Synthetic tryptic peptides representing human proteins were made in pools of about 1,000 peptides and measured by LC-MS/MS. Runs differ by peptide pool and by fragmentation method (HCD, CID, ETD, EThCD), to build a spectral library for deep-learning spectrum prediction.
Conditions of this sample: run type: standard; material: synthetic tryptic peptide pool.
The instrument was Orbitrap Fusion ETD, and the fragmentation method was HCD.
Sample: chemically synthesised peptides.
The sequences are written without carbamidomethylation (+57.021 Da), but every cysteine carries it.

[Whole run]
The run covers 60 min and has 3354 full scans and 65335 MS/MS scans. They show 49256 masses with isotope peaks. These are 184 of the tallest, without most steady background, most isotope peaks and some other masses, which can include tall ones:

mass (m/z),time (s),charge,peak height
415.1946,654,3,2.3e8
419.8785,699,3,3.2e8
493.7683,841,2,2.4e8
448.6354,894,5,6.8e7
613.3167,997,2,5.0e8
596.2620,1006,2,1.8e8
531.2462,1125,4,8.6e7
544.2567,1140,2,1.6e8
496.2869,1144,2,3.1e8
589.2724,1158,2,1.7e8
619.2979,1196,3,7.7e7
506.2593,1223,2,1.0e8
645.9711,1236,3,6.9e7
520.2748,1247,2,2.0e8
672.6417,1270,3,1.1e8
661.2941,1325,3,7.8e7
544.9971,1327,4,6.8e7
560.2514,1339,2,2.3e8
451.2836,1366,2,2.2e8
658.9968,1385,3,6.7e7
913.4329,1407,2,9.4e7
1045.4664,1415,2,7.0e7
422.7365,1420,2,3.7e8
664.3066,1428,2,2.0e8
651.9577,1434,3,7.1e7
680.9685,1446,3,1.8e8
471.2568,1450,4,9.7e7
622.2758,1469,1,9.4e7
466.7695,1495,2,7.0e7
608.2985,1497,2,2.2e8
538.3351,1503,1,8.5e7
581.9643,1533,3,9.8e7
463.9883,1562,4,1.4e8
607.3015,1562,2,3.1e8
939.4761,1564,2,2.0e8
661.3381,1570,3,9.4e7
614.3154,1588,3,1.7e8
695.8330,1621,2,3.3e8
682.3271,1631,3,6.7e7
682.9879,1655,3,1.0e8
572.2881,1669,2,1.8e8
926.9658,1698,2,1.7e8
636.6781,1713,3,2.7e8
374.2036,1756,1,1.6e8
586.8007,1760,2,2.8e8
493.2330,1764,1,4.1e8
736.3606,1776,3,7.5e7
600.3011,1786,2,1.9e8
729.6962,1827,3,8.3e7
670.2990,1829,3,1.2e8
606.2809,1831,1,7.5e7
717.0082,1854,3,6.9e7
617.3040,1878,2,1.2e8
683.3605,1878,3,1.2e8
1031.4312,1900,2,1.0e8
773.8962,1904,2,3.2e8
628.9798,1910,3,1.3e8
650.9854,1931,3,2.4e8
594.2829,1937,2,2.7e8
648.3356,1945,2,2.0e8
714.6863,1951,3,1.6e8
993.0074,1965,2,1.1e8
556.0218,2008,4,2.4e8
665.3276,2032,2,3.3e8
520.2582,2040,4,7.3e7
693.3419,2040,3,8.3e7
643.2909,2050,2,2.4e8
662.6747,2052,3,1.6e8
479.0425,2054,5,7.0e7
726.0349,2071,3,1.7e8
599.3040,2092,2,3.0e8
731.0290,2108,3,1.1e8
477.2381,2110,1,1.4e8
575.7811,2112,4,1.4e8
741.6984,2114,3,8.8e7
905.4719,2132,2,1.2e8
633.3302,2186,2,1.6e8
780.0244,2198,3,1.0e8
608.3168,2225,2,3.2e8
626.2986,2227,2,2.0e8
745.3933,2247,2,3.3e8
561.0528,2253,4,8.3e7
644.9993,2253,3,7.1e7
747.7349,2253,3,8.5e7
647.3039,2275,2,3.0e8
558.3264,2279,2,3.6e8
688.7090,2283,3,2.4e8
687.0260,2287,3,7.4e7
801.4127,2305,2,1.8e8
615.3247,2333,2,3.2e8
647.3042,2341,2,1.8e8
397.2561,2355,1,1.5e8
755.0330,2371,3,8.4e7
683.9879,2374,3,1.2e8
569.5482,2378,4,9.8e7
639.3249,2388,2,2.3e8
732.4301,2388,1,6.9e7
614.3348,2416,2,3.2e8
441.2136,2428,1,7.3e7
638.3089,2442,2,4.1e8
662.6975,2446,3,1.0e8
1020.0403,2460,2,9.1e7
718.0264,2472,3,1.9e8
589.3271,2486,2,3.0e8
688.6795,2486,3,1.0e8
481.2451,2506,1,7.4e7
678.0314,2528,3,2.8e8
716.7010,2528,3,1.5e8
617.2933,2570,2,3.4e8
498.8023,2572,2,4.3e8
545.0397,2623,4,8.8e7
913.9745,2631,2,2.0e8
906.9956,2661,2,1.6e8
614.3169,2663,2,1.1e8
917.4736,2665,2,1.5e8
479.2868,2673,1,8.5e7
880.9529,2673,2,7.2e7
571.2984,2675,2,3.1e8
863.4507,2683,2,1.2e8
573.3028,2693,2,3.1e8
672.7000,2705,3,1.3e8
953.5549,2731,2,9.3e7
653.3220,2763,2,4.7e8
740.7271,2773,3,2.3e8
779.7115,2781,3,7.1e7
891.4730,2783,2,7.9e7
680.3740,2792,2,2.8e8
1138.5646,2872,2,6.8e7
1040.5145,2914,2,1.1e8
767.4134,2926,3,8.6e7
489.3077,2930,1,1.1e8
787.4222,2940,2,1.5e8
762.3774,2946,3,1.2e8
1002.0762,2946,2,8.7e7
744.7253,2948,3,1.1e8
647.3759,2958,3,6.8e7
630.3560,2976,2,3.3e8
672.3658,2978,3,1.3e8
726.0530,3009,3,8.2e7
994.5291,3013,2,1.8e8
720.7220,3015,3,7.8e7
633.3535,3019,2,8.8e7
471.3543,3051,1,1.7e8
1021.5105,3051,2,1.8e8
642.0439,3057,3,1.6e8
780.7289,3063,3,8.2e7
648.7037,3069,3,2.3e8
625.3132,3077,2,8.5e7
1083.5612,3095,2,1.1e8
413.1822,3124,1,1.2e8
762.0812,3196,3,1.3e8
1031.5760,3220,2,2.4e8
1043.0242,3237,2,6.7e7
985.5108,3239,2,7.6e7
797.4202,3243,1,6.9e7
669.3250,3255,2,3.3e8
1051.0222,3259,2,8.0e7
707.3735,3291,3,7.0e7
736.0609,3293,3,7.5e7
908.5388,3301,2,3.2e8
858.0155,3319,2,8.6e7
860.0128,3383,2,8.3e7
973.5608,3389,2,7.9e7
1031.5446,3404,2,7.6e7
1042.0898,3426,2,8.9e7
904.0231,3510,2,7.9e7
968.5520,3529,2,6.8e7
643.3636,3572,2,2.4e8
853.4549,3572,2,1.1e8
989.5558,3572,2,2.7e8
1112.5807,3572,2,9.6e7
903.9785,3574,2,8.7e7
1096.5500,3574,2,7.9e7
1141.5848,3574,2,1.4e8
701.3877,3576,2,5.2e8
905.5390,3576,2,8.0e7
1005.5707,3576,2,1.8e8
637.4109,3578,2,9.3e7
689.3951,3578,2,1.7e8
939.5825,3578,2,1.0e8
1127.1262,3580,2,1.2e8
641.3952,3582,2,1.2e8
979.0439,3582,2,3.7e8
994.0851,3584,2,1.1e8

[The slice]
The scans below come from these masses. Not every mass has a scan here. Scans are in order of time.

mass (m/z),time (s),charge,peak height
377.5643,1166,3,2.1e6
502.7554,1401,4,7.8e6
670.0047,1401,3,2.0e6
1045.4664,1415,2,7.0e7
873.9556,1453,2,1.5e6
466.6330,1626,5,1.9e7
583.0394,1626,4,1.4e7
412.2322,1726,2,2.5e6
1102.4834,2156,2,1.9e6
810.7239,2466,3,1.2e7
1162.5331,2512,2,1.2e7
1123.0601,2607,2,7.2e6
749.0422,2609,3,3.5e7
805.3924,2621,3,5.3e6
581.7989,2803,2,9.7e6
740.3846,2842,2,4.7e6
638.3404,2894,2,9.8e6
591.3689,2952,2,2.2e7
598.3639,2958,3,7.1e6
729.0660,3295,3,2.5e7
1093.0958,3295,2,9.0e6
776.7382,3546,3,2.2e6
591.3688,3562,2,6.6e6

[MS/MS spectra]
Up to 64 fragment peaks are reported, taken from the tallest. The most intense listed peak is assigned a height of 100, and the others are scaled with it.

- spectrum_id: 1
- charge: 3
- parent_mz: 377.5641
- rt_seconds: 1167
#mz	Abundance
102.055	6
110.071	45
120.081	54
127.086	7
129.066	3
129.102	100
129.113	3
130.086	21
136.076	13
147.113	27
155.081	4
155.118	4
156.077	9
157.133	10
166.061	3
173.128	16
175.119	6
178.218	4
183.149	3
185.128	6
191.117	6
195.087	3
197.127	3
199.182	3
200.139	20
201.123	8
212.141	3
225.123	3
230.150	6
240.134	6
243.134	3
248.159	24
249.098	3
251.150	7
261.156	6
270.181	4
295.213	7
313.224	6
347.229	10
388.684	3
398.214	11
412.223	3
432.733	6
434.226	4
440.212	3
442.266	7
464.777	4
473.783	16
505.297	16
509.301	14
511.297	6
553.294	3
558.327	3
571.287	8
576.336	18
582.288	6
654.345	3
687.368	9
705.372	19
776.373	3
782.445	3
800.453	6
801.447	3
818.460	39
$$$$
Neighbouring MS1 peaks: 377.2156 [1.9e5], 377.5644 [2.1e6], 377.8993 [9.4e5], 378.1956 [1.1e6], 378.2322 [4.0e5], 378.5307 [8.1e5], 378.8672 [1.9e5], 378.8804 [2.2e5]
Candidate peptides: {"LAKLEAGTVTK": 0.99}
Peak identities: 147.11 = y1, 248.16 = y2, 347.23 = y3, 505.30 = y5, 576.34 = y6, 705.37 = y7, 818.46 = y8, 473.78 = y9++, 509.30 = y10++, 185.13 = b2, 313.22 = b3, 442.27 = b9++, 129.10 = y1-H2O, 130.09 = y1-NH3, 230.15 = y2-H2O, 558.33 = y6-H2O, 687.37 = y7-H2O, 800.45 = y8-H2O, 464.78 = y9-H2O++, 295.21 = b3-H2O, 157.13 = a2, 102.06 = imm E, 801.45 = y8-H2O iso1

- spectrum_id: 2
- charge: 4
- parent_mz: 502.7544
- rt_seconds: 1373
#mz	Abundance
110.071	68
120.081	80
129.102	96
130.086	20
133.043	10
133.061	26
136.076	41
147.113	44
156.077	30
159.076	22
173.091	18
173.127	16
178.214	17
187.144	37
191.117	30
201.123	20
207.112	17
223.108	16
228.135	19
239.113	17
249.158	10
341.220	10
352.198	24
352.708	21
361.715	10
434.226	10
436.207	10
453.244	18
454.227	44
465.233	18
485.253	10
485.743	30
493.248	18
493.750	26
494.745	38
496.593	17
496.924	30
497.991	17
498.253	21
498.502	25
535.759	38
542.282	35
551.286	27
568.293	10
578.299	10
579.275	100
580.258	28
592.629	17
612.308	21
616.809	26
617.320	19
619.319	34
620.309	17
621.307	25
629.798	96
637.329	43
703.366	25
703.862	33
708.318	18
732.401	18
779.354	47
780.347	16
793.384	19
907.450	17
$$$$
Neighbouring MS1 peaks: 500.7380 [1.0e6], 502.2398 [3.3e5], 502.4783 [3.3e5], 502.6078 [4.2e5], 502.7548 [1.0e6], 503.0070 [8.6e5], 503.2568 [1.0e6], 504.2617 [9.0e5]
Candidate peptides: {"TIHTPSLTSYKAQN[+0.9840]GSSSK": 0.95}
Peak identities: 147.11 = y1, 465.23 = y5, 580.26 = y6, 708.32 = y7, 779.35 = y8, 907.45 = y9, 454.23 = y9++, 535.76 = y10++, 579.28 = y11++, 629.80 = y12++, 352.20 = b3, 453.24 = b4, 637.33 = b6, 551.29 = b10++, 621.31 = b18+++, 129.10 = y1-H2O, 130.09 = y1-NH3, 619.32 = b6-H2O, 732.40 = b7-H2O, 542.28 = b10-H2O++, 187.14 = a2, 498.25 = parent-H2O++++, 498.50 = parent-NH3++++, 173.13 = int. SL-CO, 201.12 = int. SL, 239.11 = int. HT, 110.07 = imm H, 136.08 = imm Y, 780.35 = y8 iso1

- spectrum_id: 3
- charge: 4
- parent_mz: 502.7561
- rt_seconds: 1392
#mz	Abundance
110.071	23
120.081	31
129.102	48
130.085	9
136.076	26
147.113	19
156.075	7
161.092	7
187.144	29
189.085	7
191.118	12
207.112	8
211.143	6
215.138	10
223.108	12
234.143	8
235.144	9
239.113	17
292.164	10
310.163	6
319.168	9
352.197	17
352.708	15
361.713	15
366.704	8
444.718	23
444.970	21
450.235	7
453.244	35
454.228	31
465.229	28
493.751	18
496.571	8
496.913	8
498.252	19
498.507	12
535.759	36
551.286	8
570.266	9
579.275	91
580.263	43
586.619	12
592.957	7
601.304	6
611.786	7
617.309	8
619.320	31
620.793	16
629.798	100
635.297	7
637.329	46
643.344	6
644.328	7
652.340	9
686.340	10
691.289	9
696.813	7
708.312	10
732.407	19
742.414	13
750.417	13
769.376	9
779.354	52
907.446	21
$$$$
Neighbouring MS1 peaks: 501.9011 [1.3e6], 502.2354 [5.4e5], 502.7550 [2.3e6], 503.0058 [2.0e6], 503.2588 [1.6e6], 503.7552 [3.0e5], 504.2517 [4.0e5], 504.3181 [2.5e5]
Same precursor as scan 2 and at about the same time. Recurring here: that scan's y6, y7, y8, y9, y9++, y10++, y11++ and y12++.
Candidate peptides: {"TIHTPSLTSYKAQN[+0.9840]GSSSK": 0.98}
Peak identities: 147.11 = y1, 234.14 = y2, 161.09 = y3++, 465.23 = y5, 580.26 = y6, 708.31 = y7, 779.35 = y8, 907.45 = y9, 454.23 = y9++, 535.76 = y10++, 579.28 = y11++, 629.80 = y12++, 686.34 = y13++, 215.14 = b2, 352.20 = b3, 453.24 = b4, 637.33 = b6, 319.17 = b6++, 750.42 = b7, 551.29 = b10++, 129.10 = y1-H2O, 130.09 = y1-NH3, 691.29 = y7-NH3, 570.27 = y11-H2O++, 620.79 = y12-H2O++, 769.38 = y15-H2O++, 619.32 = b6-H2O, 310.16 = b6-H2O++, 732.41 = b7-H2O, 366.70 = b7-H2O++, 187.14 = a2, 498.25 = parent-H2O++++, 189.09 = int. TS, 239.11 = int. HT, 292.16 = int. YK, 450.24 = int. SYKA, 110.07 = imm H, 136.08 = imm Y, 498.51 = parent-H2O++++ iso1

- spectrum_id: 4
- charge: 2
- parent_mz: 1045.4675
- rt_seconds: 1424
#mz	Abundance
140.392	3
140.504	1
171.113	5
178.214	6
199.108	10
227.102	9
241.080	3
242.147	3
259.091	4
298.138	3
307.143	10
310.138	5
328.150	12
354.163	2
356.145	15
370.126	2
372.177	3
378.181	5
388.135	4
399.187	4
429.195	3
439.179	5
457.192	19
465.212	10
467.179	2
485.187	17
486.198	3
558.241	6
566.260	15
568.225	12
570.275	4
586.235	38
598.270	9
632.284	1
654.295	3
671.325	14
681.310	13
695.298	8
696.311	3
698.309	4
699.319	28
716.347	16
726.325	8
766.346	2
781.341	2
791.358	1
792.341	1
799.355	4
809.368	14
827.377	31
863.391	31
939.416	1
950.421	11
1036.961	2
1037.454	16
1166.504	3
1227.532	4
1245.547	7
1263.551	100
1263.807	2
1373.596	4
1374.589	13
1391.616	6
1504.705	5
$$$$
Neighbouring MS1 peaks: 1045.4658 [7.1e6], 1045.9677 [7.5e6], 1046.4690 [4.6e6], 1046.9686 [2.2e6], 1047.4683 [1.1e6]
Candidate peptides: {"TPEEELQPESSPAETSACK": 0.99}
Peak identities: 307.14 = y2, 378.18 = y3, 465.21 = y4, 566.26 = y5, 695.30 = y6, 766.35 = y7, 863.39 = y8, 950.42 = y9, 1037.45 = y10, 1166.50 = y11, 1263.55 = y12, 632.28 = y12++, 1391.62 = y13, 696.31 = y13++, 1504.71 = y14, 199.11 = b2, 328.15 = b3, 457.19 = b4, 586.24 = b5, 699.32 = b6, 827.38 = b7, 1227.53 = b11, 1245.55 = y12-H2O, 1373.60 = y13-H2O, 1374.59 = y13-NH3, 310.14 = b3-H2O, 439.18 = b4-H2O, 568.23 = b5-H2O, 681.31 = b6-H2O, 809.37 = b7-H2O, 171.11 = a2, 429.20 = a4, 558.24 = a5, 671.33 = a6, 1036.96 = parent-NH3++, 227.10 = int. PE, 241.08 = int. EE-H2O, 242.15 = int. LQ, 259.09 = int. EE, 298.14 = int. PAE, 354.16 = int. EEL-H2O, 356.15 = int. PEE, 370.13 = int. EEE-H2O, 372.18 = int. EEL, 388.14 = int. EEE, 399.19 = int. PAET, 485.19 = int. PEEE, 598.27 = int. PEEEL, 726.33 = int. PEEELQ, 486.20 = int. PEEE iso1

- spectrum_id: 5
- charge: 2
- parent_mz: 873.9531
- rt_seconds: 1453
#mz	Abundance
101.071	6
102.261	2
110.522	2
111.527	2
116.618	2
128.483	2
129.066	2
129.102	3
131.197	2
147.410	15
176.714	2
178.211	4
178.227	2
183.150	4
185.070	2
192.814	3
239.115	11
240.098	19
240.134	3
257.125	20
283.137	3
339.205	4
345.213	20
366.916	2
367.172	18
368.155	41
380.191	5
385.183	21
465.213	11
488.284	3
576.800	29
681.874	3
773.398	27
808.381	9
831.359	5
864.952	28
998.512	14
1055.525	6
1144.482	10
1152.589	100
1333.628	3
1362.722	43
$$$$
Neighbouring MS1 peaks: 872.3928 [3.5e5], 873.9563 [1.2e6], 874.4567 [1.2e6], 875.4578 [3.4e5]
Candidate peptides: {"QQQPLPGPGAPTTEPTK": 0.90}
Peak identities: 345.21 = y3, 773.40 = y7, 998.51 = y10, 1055.53 = y11, 1152.59 = y12, 576.80 = y12++, 1362.72 = y14, 681.87 = y14++, 257.13 = b2, 385.18 = b3, 129.10 = y1-H2O, 239.12 = b2-H2O, 240.10 = b2-NH3, 367.17 = b3-H2O, 368.16 = b3-NH3, 465.21 = b4-NH3, 101.07 = a1, 864.95 = parent-H2O++, 129.07 = int. GA, 283.14 = int. GPGA, 339.21 = int. QPL, 380.19 = int. PGPGA

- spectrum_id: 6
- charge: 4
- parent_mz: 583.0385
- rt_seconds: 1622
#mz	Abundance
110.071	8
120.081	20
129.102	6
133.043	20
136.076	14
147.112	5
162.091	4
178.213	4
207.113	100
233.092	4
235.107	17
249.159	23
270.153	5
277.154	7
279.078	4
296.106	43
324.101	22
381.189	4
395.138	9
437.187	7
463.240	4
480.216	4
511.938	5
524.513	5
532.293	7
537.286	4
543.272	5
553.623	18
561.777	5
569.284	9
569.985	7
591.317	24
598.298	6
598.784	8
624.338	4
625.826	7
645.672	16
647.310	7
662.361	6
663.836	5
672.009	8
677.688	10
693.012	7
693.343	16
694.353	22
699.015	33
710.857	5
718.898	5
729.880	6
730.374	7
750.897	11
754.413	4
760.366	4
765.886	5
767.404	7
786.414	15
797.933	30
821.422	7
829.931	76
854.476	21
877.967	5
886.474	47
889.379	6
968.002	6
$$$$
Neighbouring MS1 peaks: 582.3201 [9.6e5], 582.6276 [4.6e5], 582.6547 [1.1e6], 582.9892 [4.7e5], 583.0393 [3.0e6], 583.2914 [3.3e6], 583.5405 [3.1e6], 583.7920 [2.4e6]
Candidate peptides: {"SFCYISALHIHQRVHM[+15.9949]GEK": 0.99}
Peak identities: 147.11 = y1, 480.22 = y4, 569.28 = y9++, 625.83 = y10++, 694.35 = y11++, 463.24 = y11+++, 750.90 = y12++, 786.41 = y13++, 829.93 = y14++, 553.62 = y14+++, 886.47 = y15++, 591.32 = y15+++, 968.00 = y16++, 645.67 = y16+++, 699.02 = y17+++, 524.51 = y17++++, 235.11 = b2, 395.14 = b3, 129.10 = y1-H2O, 537.29 = y9-CH4SO++, 662.36 = y11-CH4SO++, 718.90 = y12-CH4SO++, 754.41 = y13-CH4SO++, 797.93 = y14-CH4SO++, 821.42 = y14-NH3++, 854.48 = y15-CH4SO++, 877.97 = y15-NH3++, 207.11 = a2, 249.16 = int. YI-CO, 277.15 = int. YI, 296.11 = int. CY-CO, 324.10 = int. CY, 437.19 = int. CYI, 110.07 = imm H, 120.08 = imm F, 133.04 = imm C(cam), 136.08 = imm Y

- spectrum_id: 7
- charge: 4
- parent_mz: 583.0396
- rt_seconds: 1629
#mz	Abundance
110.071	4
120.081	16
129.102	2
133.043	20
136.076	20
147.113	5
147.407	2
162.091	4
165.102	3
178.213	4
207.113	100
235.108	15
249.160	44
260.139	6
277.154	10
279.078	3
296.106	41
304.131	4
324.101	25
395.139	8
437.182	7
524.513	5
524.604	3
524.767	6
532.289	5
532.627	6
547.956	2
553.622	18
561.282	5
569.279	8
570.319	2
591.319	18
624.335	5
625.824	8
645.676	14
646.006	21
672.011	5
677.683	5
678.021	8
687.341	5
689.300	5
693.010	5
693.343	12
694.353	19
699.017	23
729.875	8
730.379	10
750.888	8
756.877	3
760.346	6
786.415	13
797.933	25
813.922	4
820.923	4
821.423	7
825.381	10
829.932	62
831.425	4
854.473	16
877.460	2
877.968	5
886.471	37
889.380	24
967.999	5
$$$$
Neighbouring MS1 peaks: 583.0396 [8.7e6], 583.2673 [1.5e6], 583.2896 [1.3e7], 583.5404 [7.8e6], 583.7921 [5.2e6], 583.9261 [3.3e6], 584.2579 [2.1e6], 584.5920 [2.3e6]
The same precursor as scan 6 and at about the same time. Recurring here: that scan's y14++, y14+++, y15++, y15+++, y16++, y16+++, y17+++ and y17++++.
Candidate peptides: {"SFCYISALHIHQRVHM[+15.9949]GEK": 0.99}
Peak identities: 147.11 = y1, 569.28 = y9++, 625.82 = y10++, 694.35 = y11++, 750.89 = y12++, 786.42 = y13++, 829.93 = y14++, 553.62 = y14+++, 886.47 = y15++, 591.32 = y15+++, 968.00 = y16++, 645.68 = y16+++, 699.02 = y17+++, 524.51 = y17++++, 561.28 = y18++++, 235.11 = b2, 395.14 = b3, 129.10 = y1-H2O, 797.93 = y14-CH4SO++, 820.92 = y14-H2O++, 821.42 = y14-NH3++, 854.47 = y15-CH4SO++, 877.46 = y15-H2O++, 877.97 = y15-NH3++, 207.11 = a2, 249.16 = int. YI-CO, 277.15 = int. YI, 296.11 = int. CY-CO, 324.10 = int. CY, 437.18 = int. CYI, 110.07 = imm H, 120.08 = imm F, 133.04 = imm C(cam), 136.08 = imm Y, 524.77 = y17++++ iso1, 646.01 = y16+++ iso1

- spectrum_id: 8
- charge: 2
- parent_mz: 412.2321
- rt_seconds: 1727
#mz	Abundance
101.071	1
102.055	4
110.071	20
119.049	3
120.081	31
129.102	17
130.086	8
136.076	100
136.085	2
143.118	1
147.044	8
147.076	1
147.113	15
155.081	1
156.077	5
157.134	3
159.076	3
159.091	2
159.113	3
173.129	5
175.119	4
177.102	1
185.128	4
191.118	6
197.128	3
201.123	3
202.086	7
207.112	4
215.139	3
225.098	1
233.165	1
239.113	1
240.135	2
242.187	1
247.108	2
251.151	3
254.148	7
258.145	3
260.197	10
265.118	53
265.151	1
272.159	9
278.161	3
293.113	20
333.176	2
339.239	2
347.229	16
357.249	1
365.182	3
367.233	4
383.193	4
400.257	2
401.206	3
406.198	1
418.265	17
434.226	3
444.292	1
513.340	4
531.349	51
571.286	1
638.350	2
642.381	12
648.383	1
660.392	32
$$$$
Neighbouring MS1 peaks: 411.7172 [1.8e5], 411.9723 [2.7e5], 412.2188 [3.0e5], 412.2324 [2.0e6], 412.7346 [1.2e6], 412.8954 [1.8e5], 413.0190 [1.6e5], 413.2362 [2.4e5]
Candidate peptides: {"YELASLK": 0.99}
Peak identities: 147.11 = y1, 260.20 = y2, 347.23 = y3, 418.27 = y4, 531.35 = y5, 660.39 = y6, 293.11 = b2, 406.20 = b3, 129.10 = y1-H2O, 130.09 = y1-NH3, 242.19 = y2-H2O, 400.26 = y4-H2O, 201.12 = y4-NH3++, 513.34 = y5-H2O, 642.38 = y6-H2O, 265.12 = a2, 157.13 = int. LA-CO, 159.08 = int. AS, 185.13 = int. LA, 254.15 = int. LAS-H2O, 272.16 = int. LAS, 401.21 = int. ELAS, 102.06 = imm E, 136.08 = imm Y

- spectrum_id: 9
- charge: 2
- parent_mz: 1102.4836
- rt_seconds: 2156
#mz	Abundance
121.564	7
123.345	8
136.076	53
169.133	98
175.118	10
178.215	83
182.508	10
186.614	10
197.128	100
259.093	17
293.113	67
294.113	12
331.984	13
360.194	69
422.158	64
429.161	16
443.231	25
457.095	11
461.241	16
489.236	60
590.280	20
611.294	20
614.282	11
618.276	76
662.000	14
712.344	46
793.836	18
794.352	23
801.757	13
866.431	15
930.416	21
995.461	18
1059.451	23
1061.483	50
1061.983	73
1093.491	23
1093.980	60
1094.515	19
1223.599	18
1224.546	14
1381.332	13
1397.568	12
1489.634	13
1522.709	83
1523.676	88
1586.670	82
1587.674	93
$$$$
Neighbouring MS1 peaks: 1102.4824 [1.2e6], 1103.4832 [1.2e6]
Candidate peptides: {"PVYEEPSDEVEAM[+15.9949]TYLCR": 0.99}
Peak identities: 175.12 = y1, 611.29 = y4, 712.34 = y5, 930.42 = y7, 1059.45 = y8, 1489.63 = y12, 1586.67 = y13, 793.84 = y13++, 197.13 = b2, 360.19 = b3, 489.24 = b4, 618.28 = b5, 995.46 = y8-CH4SO, 1094.52 = y9-CH4SO, 169.13 = a2, 461.24 = a4, 590.28 = a5, 1093.49 = parent-H2O++, 1093.98 = parent-NH3++, 259.09 = int. EE, 293.11 = int. YE, 422.16 = int. YEE, 429.16 = int. EPSD, 136.08 = imm Y, 294.11 = int. YE iso1, 1587.67 = y13 iso1

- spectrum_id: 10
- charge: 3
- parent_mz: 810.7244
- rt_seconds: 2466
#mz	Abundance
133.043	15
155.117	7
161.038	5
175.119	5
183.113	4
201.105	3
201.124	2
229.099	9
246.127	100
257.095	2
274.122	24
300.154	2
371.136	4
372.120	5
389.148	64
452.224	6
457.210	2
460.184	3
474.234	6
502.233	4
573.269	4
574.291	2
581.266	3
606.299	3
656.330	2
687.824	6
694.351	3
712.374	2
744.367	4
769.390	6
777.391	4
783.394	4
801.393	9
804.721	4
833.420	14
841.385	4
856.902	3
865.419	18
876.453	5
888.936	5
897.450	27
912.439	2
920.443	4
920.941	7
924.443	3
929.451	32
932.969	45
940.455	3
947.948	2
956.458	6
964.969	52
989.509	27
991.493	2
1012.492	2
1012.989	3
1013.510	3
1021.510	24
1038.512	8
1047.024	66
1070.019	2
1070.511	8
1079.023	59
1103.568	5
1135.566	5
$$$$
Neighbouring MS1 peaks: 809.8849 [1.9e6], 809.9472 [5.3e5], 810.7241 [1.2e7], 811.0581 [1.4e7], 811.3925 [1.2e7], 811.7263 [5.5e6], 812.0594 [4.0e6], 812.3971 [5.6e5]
Candidate peptides: {"CLDLAQQNLYRDVM[+15.9949]LENYR": 0.99}
Peak identities: 175.12 = y1, 452.22 = y3, 581.27 = y4, 694.35 = y5, 841.39 = y6, 940.46 = y7, 606.30 = y9++, 687.82 = y10++, 744.37 = y11++, 801.39 = y12++, 865.42 = y13++, 929.45 = y14++, 964.97 = y15++, 1021.51 = y16++, 1079.02 = y17++, 1135.57 = y18++, 274.12 = b2, 389.15 = b3, 502.23 = b4, 573.27 = b5, 777.39 = y6-CH4SO, 876.45 = y7-CH4SO, 991.49 = y8-CH4SO, 574.29 = y9-CH4SO++, 712.37 = y11-CH4SO++, 769.39 = y12-CH4SO++, 833.42 = y13-CH4SO++, 856.90 = y13-NH3++, 897.45 = y14-CH4SO++, 920.44 = y14-H2O++, 920.94 = y14-NH3++, 932.97 = y15-CH4SO++, 956.46 = y15-NH3++, 989.51 = y16-CH4SO++, 1012.99 = y16-NH3++, 1047.02 = y17-CH4SO++, 1070.02 = y17-H2O++, 1070.51 = y17-NH3++, 1103.57 = y18-CH4SO++, 371.14 = b3-H2O, 1038.51 = b9-H2O, 133.04 = a1, 246.13 = a2, 474.23 = a4, 804.72 = parent-H2O+++, 300.15 = int. DLA

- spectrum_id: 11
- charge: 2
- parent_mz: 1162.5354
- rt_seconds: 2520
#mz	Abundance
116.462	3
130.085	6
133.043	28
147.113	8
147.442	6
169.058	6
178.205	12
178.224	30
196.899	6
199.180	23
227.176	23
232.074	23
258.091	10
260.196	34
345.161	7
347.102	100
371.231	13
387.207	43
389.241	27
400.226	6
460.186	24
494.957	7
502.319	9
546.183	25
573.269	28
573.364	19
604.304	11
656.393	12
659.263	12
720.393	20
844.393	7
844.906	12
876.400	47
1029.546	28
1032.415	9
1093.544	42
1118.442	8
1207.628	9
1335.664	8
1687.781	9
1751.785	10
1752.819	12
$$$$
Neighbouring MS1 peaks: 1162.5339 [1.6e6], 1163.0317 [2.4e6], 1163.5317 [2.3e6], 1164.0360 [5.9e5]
Candidate peptides: {"ILCADPCCQICNVM[+15.9949]ALEIK": 0.99}
Peak identities: 147.11 = y1, 260.20 = y2, 389.24 = y3, 502.32 = y4, 573.36 = y5, 720.39 = y6, 1093.54 = y9, 1751.79 = y14, 876.40 = y14++, 227.18 = b2, 387.21 = b3, 573.27 = b5, 1118.44 = b9, 130.09 = y1-NH3, 371.23 = y3-H2O, 656.39 = y6-CH4SO, 1029.55 = y9-CH4SO, 1687.78 = y14-CH4SO, 844.39 = y14-CH4SO++, 199.18 = a2, 232.07 = int. CA, 258.09 = int. PC, 345.16 = int. LCA, 347.10 = int. CAD, 460.19 = int. LCAD, 546.18 = int. PCCQ, 659.26 = int. PCCQI, 133.04 = imm C(cam), 844.91 = y14-CH4SO++ iso1

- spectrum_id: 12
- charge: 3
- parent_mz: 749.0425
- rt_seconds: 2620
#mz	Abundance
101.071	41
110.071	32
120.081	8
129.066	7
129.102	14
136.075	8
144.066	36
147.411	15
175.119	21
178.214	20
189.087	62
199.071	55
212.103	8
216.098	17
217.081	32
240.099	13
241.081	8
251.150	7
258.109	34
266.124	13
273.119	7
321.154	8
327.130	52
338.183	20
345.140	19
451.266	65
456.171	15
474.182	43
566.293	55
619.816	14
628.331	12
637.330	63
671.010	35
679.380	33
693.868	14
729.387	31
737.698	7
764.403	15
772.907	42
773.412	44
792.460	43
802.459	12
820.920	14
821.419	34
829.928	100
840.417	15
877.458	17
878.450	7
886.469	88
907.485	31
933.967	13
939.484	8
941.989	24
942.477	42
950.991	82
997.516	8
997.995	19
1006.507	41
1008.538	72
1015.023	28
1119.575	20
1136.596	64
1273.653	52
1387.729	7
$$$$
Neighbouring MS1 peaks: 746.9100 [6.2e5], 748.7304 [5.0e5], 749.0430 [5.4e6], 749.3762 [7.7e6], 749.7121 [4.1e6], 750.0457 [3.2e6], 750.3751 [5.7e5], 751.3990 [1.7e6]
Candidate peptides: {"DTQELNSALHQTDLIDIYR": 0.99}
Peak identities: 175.12 = y1, 338.18 = y2, 451.27 = y3, 566.29 = y4, 679.38 = y5, 792.46 = y6, 907.49 = y7, 1008.54 = y8, 1136.60 = y9, 1273.65 = y10, 637.33 = y10++, 693.87 = y11++, 729.39 = y12++, 772.91 = y13++, 829.93 = y14++, 886.47 = y15++, 950.99 = y16++, 1015.02 = y17++, 217.08 = b2, 345.14 = b3, 474.18 = b4, 840.42 = b15++, 321.15 = y2-NH3, 1119.58 = y9-NH3, 628.33 = y10-H2O++, 820.92 = y14-H2O++, 821.42 = y14-NH3++, 877.46 = y15-H2O++, 941.99 = y16-H2O++, 942.48 = y16-NH3++, 1006.51 = y17-NH3++, 199.07 = b2-H2O, 327.13 = b3-H2O, 456.17 = b4-H2O, 189.09 = a2, 240.10 = int. QE-H2O, 251.15 = int. LH, 258.11 = int. QE, 266.12 = int. HQ, 273.12 = int. NSA, 101.07 = imm Q, 110.07 = imm H, 136.08 = imm Y, 773.41 = y13++ iso1

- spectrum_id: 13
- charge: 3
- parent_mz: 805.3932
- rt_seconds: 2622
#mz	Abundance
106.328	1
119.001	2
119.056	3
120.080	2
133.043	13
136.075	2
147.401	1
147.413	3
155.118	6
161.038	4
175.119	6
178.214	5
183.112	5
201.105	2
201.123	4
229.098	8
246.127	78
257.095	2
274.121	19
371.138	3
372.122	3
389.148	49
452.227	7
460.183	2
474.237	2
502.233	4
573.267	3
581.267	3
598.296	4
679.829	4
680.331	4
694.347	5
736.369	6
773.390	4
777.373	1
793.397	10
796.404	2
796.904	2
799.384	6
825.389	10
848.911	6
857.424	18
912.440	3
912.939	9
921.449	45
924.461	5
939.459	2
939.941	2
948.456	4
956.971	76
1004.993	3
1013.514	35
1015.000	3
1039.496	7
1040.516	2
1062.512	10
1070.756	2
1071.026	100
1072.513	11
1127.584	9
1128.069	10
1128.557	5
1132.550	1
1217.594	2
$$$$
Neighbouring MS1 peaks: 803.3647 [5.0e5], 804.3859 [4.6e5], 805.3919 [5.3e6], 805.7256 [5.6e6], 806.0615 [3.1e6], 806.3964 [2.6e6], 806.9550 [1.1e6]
Relative to scan 10, the neutral mass is about 15.99 Da lighter. Recurring here: scan 10's b2, b3, b4, b5, y1, y3, y4 and y5. Moved by the same mass, divided by the ion's charge: scan 10's y6 to 825.39, y7 to 924.46, y9++ to 598.30, y10++ to 679.83, y11++ to 736.37.
Candidate peptides: {"CLDLAQQNLYRDVMLENYR": 0.99}
Peak identities: 175.12 = y1, 452.23 = y3, 581.27 = y4, 694.35 = y5, 825.39 = y6, 924.46 = y7, 1039.50 = y8, 598.30 = y9++, 679.83 = y10++, 736.37 = y11++, 793.40 = y12++, 857.42 = y13++, 921.45 = y14++, 956.97 = y15++, 1013.51 = y16++, 1071.03 = y17++, 1127.58 = y18++, 274.12 = b2, 389.15 = b3, 502.23 = b4, 573.27 = b5, 848.91 = y13-NH3++, 912.44 = y14-H2O++, 912.94 = y14-NH3++, 948.46 = y15-NH3++, 1004.99 = y16-NH3++, 1062.51 = y17-NH3++, 371.14 = b3-H2O, 133.04 = a1, 246.13 = a2, 474.24 = a4, 799.38 = parent-H2O+++, 136.08 = imm Y, 680.33 = y10++ iso1, 1040.52 = y8 iso1, 1128.07 = y18++ iso1, 1128.56 = y18++ iso2

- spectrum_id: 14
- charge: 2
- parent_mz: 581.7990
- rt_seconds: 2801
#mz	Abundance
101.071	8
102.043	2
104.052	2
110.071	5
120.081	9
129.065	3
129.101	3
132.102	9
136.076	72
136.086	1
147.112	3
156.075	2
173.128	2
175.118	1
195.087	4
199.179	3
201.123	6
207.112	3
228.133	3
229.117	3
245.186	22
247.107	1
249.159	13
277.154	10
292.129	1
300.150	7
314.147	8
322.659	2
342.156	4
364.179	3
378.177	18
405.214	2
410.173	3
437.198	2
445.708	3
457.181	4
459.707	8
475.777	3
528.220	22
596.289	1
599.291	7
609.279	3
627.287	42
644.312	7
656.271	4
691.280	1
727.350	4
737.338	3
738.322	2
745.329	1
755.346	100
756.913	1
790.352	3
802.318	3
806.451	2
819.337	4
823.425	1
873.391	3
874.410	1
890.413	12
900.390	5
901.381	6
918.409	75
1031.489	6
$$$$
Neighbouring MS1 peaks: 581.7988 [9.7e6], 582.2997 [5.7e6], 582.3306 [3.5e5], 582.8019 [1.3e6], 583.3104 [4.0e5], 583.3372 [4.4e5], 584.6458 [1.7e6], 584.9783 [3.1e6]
Candidate peptides: {"GHFDAVQYLL": 0.99}
Peak identities: 132.10 = y1, 245.19 = y2, 195.09 = b2, 342.16 = b3, 457.18 = b4, 528.22 = b5, 627.29 = b6, 314.15 = b6++, 755.35 = b7, 378.18 = b7++, 918.41 = b8, 459.71 = b8++, 1031.49 = b9, 609.28 = b6-H2O, 737.34 = b7-H2O, 738.32 = b7-NH3, 900.39 = b8-H2O, 901.38 = b8-NH3, 599.29 = a6, 727.35 = a7, 890.41 = a8, 228.13 = int. VQ, 249.16 = int. YL-CO, 277.15 = int. YL, 292.13 = int. QY, 405.21 = int. QYL, 101.07 = imm Q, 110.07 = imm H, 120.08 = imm F, 136.08 = imm Y

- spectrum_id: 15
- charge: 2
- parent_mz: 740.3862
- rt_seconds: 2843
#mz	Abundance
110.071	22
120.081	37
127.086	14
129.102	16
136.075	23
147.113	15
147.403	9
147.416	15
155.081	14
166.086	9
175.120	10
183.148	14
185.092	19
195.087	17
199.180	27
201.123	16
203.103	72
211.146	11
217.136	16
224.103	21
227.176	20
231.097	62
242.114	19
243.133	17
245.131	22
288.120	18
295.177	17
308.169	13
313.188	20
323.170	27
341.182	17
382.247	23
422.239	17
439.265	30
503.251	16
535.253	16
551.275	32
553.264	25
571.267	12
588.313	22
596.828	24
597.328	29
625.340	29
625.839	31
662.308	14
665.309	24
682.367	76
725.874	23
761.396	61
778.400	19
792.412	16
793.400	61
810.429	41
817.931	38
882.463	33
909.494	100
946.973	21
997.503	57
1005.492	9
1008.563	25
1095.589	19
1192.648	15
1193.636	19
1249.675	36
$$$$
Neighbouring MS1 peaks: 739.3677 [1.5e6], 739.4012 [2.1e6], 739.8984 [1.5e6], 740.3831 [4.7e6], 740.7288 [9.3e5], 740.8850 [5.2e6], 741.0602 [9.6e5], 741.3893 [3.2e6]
Candidate peptides: {"TEGPSVVQGWGHLL": 0.99}
Peak identities: 382.25 = y3, 439.27 = y4, 625.34 = y5, 682.37 = y6, 810.43 = y7, 909.49 = y8, 1008.56 = y9, 1095.59 = y10, 1192.65 = y11, 596.83 = y11++, 1249.68 = y12, 231.10 = b2, 288.12 = b3, 571.27 = b6, 227.18 = y2-H2O, 793.40 = y7-NH3, 588.31 = y11-NH3++, 553.26 = b6-H2O, 203.10 = a2, 127.09 = int. GP-CO, 155.08 = int. GP, 185.09 = int. PS, 195.09 = int. GH, 224.10 = int. GPS-H2O, 242.11 = int. GPS, 308.17 = int. GHL, 341.18 = int. GPSV, 110.07 = imm H, 597.33 = y11++ iso1, 1193.64 = y11 iso1

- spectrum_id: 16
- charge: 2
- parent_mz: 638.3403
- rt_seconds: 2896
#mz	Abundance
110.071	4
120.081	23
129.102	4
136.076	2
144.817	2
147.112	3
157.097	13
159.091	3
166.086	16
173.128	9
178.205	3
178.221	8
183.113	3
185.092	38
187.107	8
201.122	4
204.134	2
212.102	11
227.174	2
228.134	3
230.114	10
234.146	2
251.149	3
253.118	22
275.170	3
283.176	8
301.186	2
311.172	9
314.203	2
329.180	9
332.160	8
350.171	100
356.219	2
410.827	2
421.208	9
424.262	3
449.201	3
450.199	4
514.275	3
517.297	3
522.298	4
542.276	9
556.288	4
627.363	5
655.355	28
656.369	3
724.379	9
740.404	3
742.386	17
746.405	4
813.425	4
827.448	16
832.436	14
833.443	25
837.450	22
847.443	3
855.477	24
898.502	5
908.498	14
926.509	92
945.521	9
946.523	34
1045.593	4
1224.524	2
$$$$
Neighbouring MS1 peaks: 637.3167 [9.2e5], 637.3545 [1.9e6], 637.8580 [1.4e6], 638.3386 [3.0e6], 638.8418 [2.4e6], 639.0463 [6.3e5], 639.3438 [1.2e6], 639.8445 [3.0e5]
Candidate peptides: {"VSFAHLSLAPSF": 0.99}
Peak identities: 166.09 = y1, 253.12 = y2, 350.17 = y3, 421.21 = y4, 187.11 = b2, 542.28 = b5, 655.36 = b6, 742.39 = b7, 855.48 = b8, 926.51 = b9, 332.16 = y3-H2O, 724.38 = b7-H2O, 908.50 = b9-H2O, 514.28 = a5, 627.36 = a6, 898.50 = a9, 157.10 = int. PS-CO, 173.13 = int. LS-CO, 183.11 = int. LS-H2O, 185.09 = int. PS, 201.12 = int. LS, 251.15 = int. HL, 314.20 = int. LSL, 110.07 = imm H, 120.08 = imm F, 656.37 = b6 iso1

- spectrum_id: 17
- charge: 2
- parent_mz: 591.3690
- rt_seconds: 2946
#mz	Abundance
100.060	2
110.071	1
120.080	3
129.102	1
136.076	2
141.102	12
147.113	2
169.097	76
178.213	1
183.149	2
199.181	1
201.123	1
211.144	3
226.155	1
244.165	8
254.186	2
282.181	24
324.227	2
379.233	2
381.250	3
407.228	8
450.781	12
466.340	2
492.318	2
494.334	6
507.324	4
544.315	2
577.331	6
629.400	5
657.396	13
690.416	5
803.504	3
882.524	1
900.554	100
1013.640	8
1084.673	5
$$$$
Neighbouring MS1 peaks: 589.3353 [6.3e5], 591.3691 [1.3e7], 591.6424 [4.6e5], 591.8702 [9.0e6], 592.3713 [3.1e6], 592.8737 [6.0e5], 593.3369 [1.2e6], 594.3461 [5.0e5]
Candidate peptides: {"PAIPLLGIYPK": 0.99}
Peak identities: 147.11 = y1, 244.17 = y2, 407.23 = y3, 577.33 = y5, 690.42 = y6, 803.50 = y7, 900.55 = y8, 450.78 = y8++, 1013.64 = y9, 507.32 = y9++, 1084.67 = y10, 169.10 = b2, 282.18 = b3, 379.23 = b4, 492.32 = b5, 129.10 = y1-H2O, 226.16 = y2-H2O, 141.10 = a2, 254.19 = a3, 183.15 = int. IP-CO, 211.14 = int. IP, 324.23 = int. IPL, 381.25 = int. PLLG, 494.33 = int. PLLGI, 657.40 = int. PLLGIY, 136.08 = imm Y

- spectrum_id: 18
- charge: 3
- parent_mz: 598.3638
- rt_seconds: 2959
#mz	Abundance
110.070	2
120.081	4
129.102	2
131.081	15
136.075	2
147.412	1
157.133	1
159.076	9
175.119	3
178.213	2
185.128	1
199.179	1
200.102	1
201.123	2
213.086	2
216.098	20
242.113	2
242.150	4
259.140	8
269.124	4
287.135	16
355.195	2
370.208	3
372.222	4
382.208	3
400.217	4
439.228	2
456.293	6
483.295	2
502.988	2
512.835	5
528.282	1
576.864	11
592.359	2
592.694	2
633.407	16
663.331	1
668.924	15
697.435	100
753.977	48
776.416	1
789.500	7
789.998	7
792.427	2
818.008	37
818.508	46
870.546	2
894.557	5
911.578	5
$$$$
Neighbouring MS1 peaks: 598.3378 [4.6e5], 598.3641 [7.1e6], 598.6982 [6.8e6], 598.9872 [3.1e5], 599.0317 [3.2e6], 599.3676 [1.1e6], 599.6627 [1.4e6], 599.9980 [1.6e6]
Candidate peptides: {"SAGALGALQLPGVLTRLR": 0.99}
Peak identities: 175.12 = y1, 911.58 = y8, 456.29 = y8++, 512.84 = y9++, 576.86 = y10++, 633.41 = y11++, 668.92 = y12++, 697.44 = y13++, 753.98 = y14++, 789.50 = y15++, 818.01 = y16++, 159.08 = b2, 216.10 = b3, 287.14 = b4, 400.22 = b5, 528.28 = b7, 894.56 = y8-NH3, 269.12 = b4-H2O, 382.21 = b5-H2O, 439.23 = b6-H2O, 131.08 = a2, 259.14 = a4, 372.22 = a5, 592.36 = parent-H2O+++, 592.69 = parent-NH3+++, 157.13 = int. AL-CO, 185.13 = int. AL, 200.10 = int. AGA, 242.15 = int. LQ, 370.21 = int. GALQ, 790.00 = y15++ iso1, 818.51 = y16++ iso1

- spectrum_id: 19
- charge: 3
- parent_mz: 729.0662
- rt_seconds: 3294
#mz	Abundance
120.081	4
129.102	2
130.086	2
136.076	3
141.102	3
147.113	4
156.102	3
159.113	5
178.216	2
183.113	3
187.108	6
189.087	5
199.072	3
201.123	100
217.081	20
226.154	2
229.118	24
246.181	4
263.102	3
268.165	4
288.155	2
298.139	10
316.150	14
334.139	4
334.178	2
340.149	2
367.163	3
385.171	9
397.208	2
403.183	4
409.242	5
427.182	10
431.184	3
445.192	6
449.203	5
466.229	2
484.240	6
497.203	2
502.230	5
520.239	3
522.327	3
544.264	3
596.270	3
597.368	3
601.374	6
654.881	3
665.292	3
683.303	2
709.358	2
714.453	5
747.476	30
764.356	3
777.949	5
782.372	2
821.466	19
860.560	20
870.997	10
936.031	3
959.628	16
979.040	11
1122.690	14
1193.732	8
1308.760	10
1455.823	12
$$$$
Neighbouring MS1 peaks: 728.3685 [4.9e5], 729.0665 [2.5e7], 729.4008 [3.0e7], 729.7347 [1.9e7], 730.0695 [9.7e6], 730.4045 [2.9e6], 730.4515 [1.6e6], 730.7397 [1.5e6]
Candidate peptides: {"DISEVSVFDAYVLPKLYVK": 0.99}
Peak identities: 147.11 = y1, 246.18 = y2, 409.24 = y3, 522.33 = y4, 747.48 = y6, 860.56 = y7, 959.63 = y8, 1122.69 = y9, 1193.73 = y10, 597.37 = y10++, 1308.76 = y11, 654.88 = y11++, 1455.82 = y12, 777.95 = y13++, 821.47 = y14++, 871.00 = y15++, 979.04 = y17++, 229.12 = b2, 316.15 = b3, 445.19 = b4, 544.26 = b5, 129.10 = y1-H2O, 130.09 = y1-NH3, 298.14 = b3-H2O, 427.18 = b4-H2O, 201.12 = a2, 288.16 = a3, 159.11 = int. VS-CO, 187.11 = int. VS, 189.09 = int. SE-CO, 199.07 = int. SE-H2O, 217.08 = int. SE, 226.15 = int. PK, 263.10 = int. FD, 334.14 = int. FDA, 334.18 = int. SVF, 403.18 = int. SEVS, 449.20 = int. SVFD, 497.20 = int. FDAY, 601.37 = int. PKLYV, 120.08 = imm F, 136.08 = imm Y

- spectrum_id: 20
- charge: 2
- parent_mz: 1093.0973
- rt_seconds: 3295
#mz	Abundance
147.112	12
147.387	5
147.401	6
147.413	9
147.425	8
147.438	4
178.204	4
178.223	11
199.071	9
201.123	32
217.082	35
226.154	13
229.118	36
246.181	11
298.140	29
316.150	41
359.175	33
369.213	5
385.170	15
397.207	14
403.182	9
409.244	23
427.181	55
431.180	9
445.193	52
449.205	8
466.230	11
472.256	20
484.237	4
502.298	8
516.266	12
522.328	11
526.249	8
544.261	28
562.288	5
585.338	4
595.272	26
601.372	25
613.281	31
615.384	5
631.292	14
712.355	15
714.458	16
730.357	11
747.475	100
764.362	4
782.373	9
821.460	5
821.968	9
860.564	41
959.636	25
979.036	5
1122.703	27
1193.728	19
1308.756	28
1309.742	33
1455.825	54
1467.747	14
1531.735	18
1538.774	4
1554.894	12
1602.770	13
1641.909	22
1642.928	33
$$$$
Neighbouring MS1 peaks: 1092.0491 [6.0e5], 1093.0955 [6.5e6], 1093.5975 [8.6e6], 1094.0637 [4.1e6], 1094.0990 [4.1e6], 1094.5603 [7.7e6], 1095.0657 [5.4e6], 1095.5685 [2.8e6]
Same neutral mass as scan 19, in a different charge state and at about the same time. Recurring here: scan 19's y6, y7, y8, y10, y11, y12, y14++ and y17++.
Candidate peptides: {"DISEVSVFDAYVLPKLYVK": 0.99}
Peak identities: 147.11 = y1, 246.18 = y2, 409.24 = y3, 522.33 = y4, 747.48 = y6, 860.56 = y7, 959.64 = y8, 1193.73 = y10, 1308.76 = y11, 1455.83 = y12, 1554.89 = y13, 1641.91 = y14, 821.46 = y14++, 979.04 = y17++, 229.12 = b2, 316.15 = b3, 445.19 = b4, 544.26 = b5, 631.29 = b6, 730.36 = b7, 298.14 = b3-H2O, 427.18 = b4-H2O, 526.25 = b5-H2O, 613.28 = b6-H2O, 712.36 = b7-H2O, 201.12 = a2, 516.27 = a5, 199.07 = int. SE-H2O, 217.08 = int. SE, 226.15 = int. PK, 403.18 = int. SEVS, 449.21 = int. SVFD, 502.30 = int. PKLY, 601.37 = int. PKLYV, 821.97 = y14++ iso1, 1309.74 = y11 iso1, 1642.93 = y14 iso1

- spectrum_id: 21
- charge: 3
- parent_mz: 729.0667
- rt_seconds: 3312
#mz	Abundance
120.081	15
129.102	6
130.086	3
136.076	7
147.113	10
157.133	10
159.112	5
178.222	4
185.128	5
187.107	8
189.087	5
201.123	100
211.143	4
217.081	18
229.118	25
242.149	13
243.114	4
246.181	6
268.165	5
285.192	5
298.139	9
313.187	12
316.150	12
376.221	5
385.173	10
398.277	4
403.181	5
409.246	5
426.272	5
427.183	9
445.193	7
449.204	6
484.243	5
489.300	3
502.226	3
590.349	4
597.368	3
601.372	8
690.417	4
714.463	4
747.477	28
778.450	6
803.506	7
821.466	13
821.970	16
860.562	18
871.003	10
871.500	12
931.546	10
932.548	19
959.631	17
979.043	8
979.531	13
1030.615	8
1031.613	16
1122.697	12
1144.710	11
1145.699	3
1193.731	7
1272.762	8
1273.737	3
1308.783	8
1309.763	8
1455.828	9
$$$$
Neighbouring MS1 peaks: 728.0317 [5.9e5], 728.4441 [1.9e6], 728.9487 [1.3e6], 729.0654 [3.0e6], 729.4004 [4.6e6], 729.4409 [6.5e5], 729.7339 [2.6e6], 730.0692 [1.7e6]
The same precursor as scan 19 and at about the same time. The peaks in common include scan 19's y8, y9, y10, y10++, y12, y14++, y15++ and y17++.
Candidate peptides: {"DISEVSVFDAYVLPKLYVK": 0.99}
Peak identities: 147.11 = y1, 246.18 = y2, 409.25 = y3, 747.48 = y6, 860.56 = y7, 959.63 = y8, 1122.70 = y9, 1193.73 = y10, 597.37 = y10++, 1455.83 = y12, 821.47 = y14++, 871.00 = y15++, 979.04 = y17++, 229.12 = b2, 316.15 = b3, 445.19 = b4, 129.10 = y1-H2O, 130.09 = y1-NH3, 298.14 = b3-H2O, 427.18 = b4-H2O, 201.12 = a2, 159.11 = int. VS-CO, 187.11 = int. VS, 189.09 = int. SE-CO, 211.14 = int. LP, 217.08 = int. SE, 376.22 = int. YVL, 403.18 = int. SEVS, 449.20 = int. SVFD, 601.37 = int. PKLYV, 120.08 = imm F, 136.08 = imm Y, 821.97 = y14++ iso1, 871.50 = y15++ iso1, 979.53 = y17++ iso1

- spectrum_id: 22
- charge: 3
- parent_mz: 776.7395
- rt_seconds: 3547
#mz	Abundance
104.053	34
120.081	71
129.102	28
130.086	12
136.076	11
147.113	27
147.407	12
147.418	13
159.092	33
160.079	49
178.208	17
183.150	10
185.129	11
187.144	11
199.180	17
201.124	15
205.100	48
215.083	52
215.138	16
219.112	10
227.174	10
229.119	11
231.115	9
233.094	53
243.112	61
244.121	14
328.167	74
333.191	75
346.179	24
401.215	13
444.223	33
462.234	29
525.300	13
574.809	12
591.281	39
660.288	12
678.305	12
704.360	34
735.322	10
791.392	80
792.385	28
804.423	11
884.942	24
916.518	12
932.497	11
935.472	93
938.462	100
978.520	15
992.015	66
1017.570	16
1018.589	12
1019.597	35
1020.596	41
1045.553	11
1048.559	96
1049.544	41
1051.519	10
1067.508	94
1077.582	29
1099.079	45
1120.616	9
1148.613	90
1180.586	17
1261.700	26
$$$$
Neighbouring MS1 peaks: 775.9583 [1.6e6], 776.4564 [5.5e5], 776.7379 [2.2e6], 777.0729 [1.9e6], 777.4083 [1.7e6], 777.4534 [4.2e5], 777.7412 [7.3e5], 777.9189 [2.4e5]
Candidate peptides: {"MTLLTFRDVAIEFSLEEWK": 0.99}
Peak identities: 147.11 = y1, 333.19 = y2, 462.23 = y3, 591.28 = y4, 704.36 = y5, 791.39 = y6, 938.46 = y7, 1067.51 = y8, 1180.59 = y9, 884.94 = y14++, 935.47 = y15++, 992.02 = y16++, 1048.56 = y17++, 1099.08 = y18++, 233.09 = b2, 346.18 = b3, 1077.58 = b9, 1148.61 = b10, 574.81 = b10++, 1261.70 = b11, 129.10 = y1-H2O, 130.09 = y1-NH3, 444.22 = y3-H2O, 215.08 = b2-H2O, 328.17 = b3-H2O, 205.10 = a2, 1120.62 = a10, 185.13 = int. AI, 187.14 = int. TL-CO, 199.18 = int. LL-CO, 201.12 = int. SL, 215.14 = int. TL, 227.17 = int. LL, 104.05 = imm M, 120.08 = imm F, 159.09 = imm W, 792.39 = y6 iso1

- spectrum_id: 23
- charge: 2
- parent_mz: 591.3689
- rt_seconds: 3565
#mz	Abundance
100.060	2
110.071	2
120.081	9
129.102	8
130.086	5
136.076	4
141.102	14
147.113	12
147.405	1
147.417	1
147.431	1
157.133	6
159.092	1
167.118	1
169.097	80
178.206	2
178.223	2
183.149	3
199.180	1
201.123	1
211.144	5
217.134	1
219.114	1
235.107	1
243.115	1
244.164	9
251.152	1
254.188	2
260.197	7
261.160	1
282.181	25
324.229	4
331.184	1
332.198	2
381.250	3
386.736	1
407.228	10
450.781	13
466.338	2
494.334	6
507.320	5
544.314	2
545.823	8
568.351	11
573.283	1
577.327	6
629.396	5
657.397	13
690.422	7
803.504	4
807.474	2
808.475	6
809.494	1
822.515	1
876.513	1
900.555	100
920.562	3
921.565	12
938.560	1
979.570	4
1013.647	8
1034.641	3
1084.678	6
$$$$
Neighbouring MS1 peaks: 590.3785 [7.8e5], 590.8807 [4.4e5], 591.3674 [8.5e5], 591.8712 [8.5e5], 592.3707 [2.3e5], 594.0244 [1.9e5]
The same precursor as scan 17, but 10 min later. The peaks in common include scan 17's y5, y6, y7, y8, y8++, y9, y9++ and y10.
Candidate peptides: {"PAIPLLGIYPK": 0.99}
Peak identities: 147.11 = y1, 244.16 = y2, 407.23 = y3, 577.33 = y5, 690.42 = y6, 803.50 = y7, 900.56 = y8, 450.78 = y8++, 1013.65 = y9, 507.32 = y9++, 1084.68 = y10, 169.10 = b2, 282.18 = b3, 938.56 = b9, 129.10 = y1-H2O, 130.09 = y1-NH3, 920.56 = b9-H2O, 141.10 = a2, 254.19 = a3, 183.15 = int. IP-CO, 211.14 = int. IP, 324.23 = int. IPL, 381.25 = int. PLLG, 494.33 = int. PLLGI, 657.40 = int. PLLGIY, 136.08 = imm Y

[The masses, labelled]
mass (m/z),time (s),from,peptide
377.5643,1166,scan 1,LAKLEAGTVTK
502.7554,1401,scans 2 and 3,TIHTPSLTSYKAQN[+0.9840]GSSSK
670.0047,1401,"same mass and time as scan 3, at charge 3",TIHTPSLTSYKAQN[+0.9840]GSSSK
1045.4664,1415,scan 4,TPEEELQPESSPAETSACK
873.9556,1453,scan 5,QQQPLPGPGAPTTEPTK
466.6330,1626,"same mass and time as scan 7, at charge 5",SFCYISALHIHQRVHM[+15.9949]GEK
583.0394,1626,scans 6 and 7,SFCYISALHIHQRVHM[+15.9949]GEK
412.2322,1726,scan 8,YELASLK
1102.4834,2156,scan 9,PVYEEPSDEVEAM[+15.9949]TYLCR
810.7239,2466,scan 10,CLDLAQQNLYRDVM[+15.9949]LENYR
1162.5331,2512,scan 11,ILCADPCCQICNVM[+15.9949]ALEIK
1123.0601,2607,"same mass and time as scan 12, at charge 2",DTQELNSALHQTDLIDIYR
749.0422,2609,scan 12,DTQELNSALHQTDLIDIYR
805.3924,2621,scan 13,CLDLAQQNLYRDVMLENYR
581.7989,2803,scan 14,GHFDAVQYLL
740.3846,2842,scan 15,TEGPSVVQGWGHLL
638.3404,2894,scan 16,VSFAHLSLAPSF
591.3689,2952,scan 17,PAIPLLGIYPK
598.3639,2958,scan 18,SAGALGALQLPGVLTRLR
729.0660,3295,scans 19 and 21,DISEVSVFDAYVLPKLYVK
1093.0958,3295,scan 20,DISEVSVFDAYVLPKLYVK
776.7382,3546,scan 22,MTLLTFRDVAIEFSLEEWK
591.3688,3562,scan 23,PAIPLLGIYPK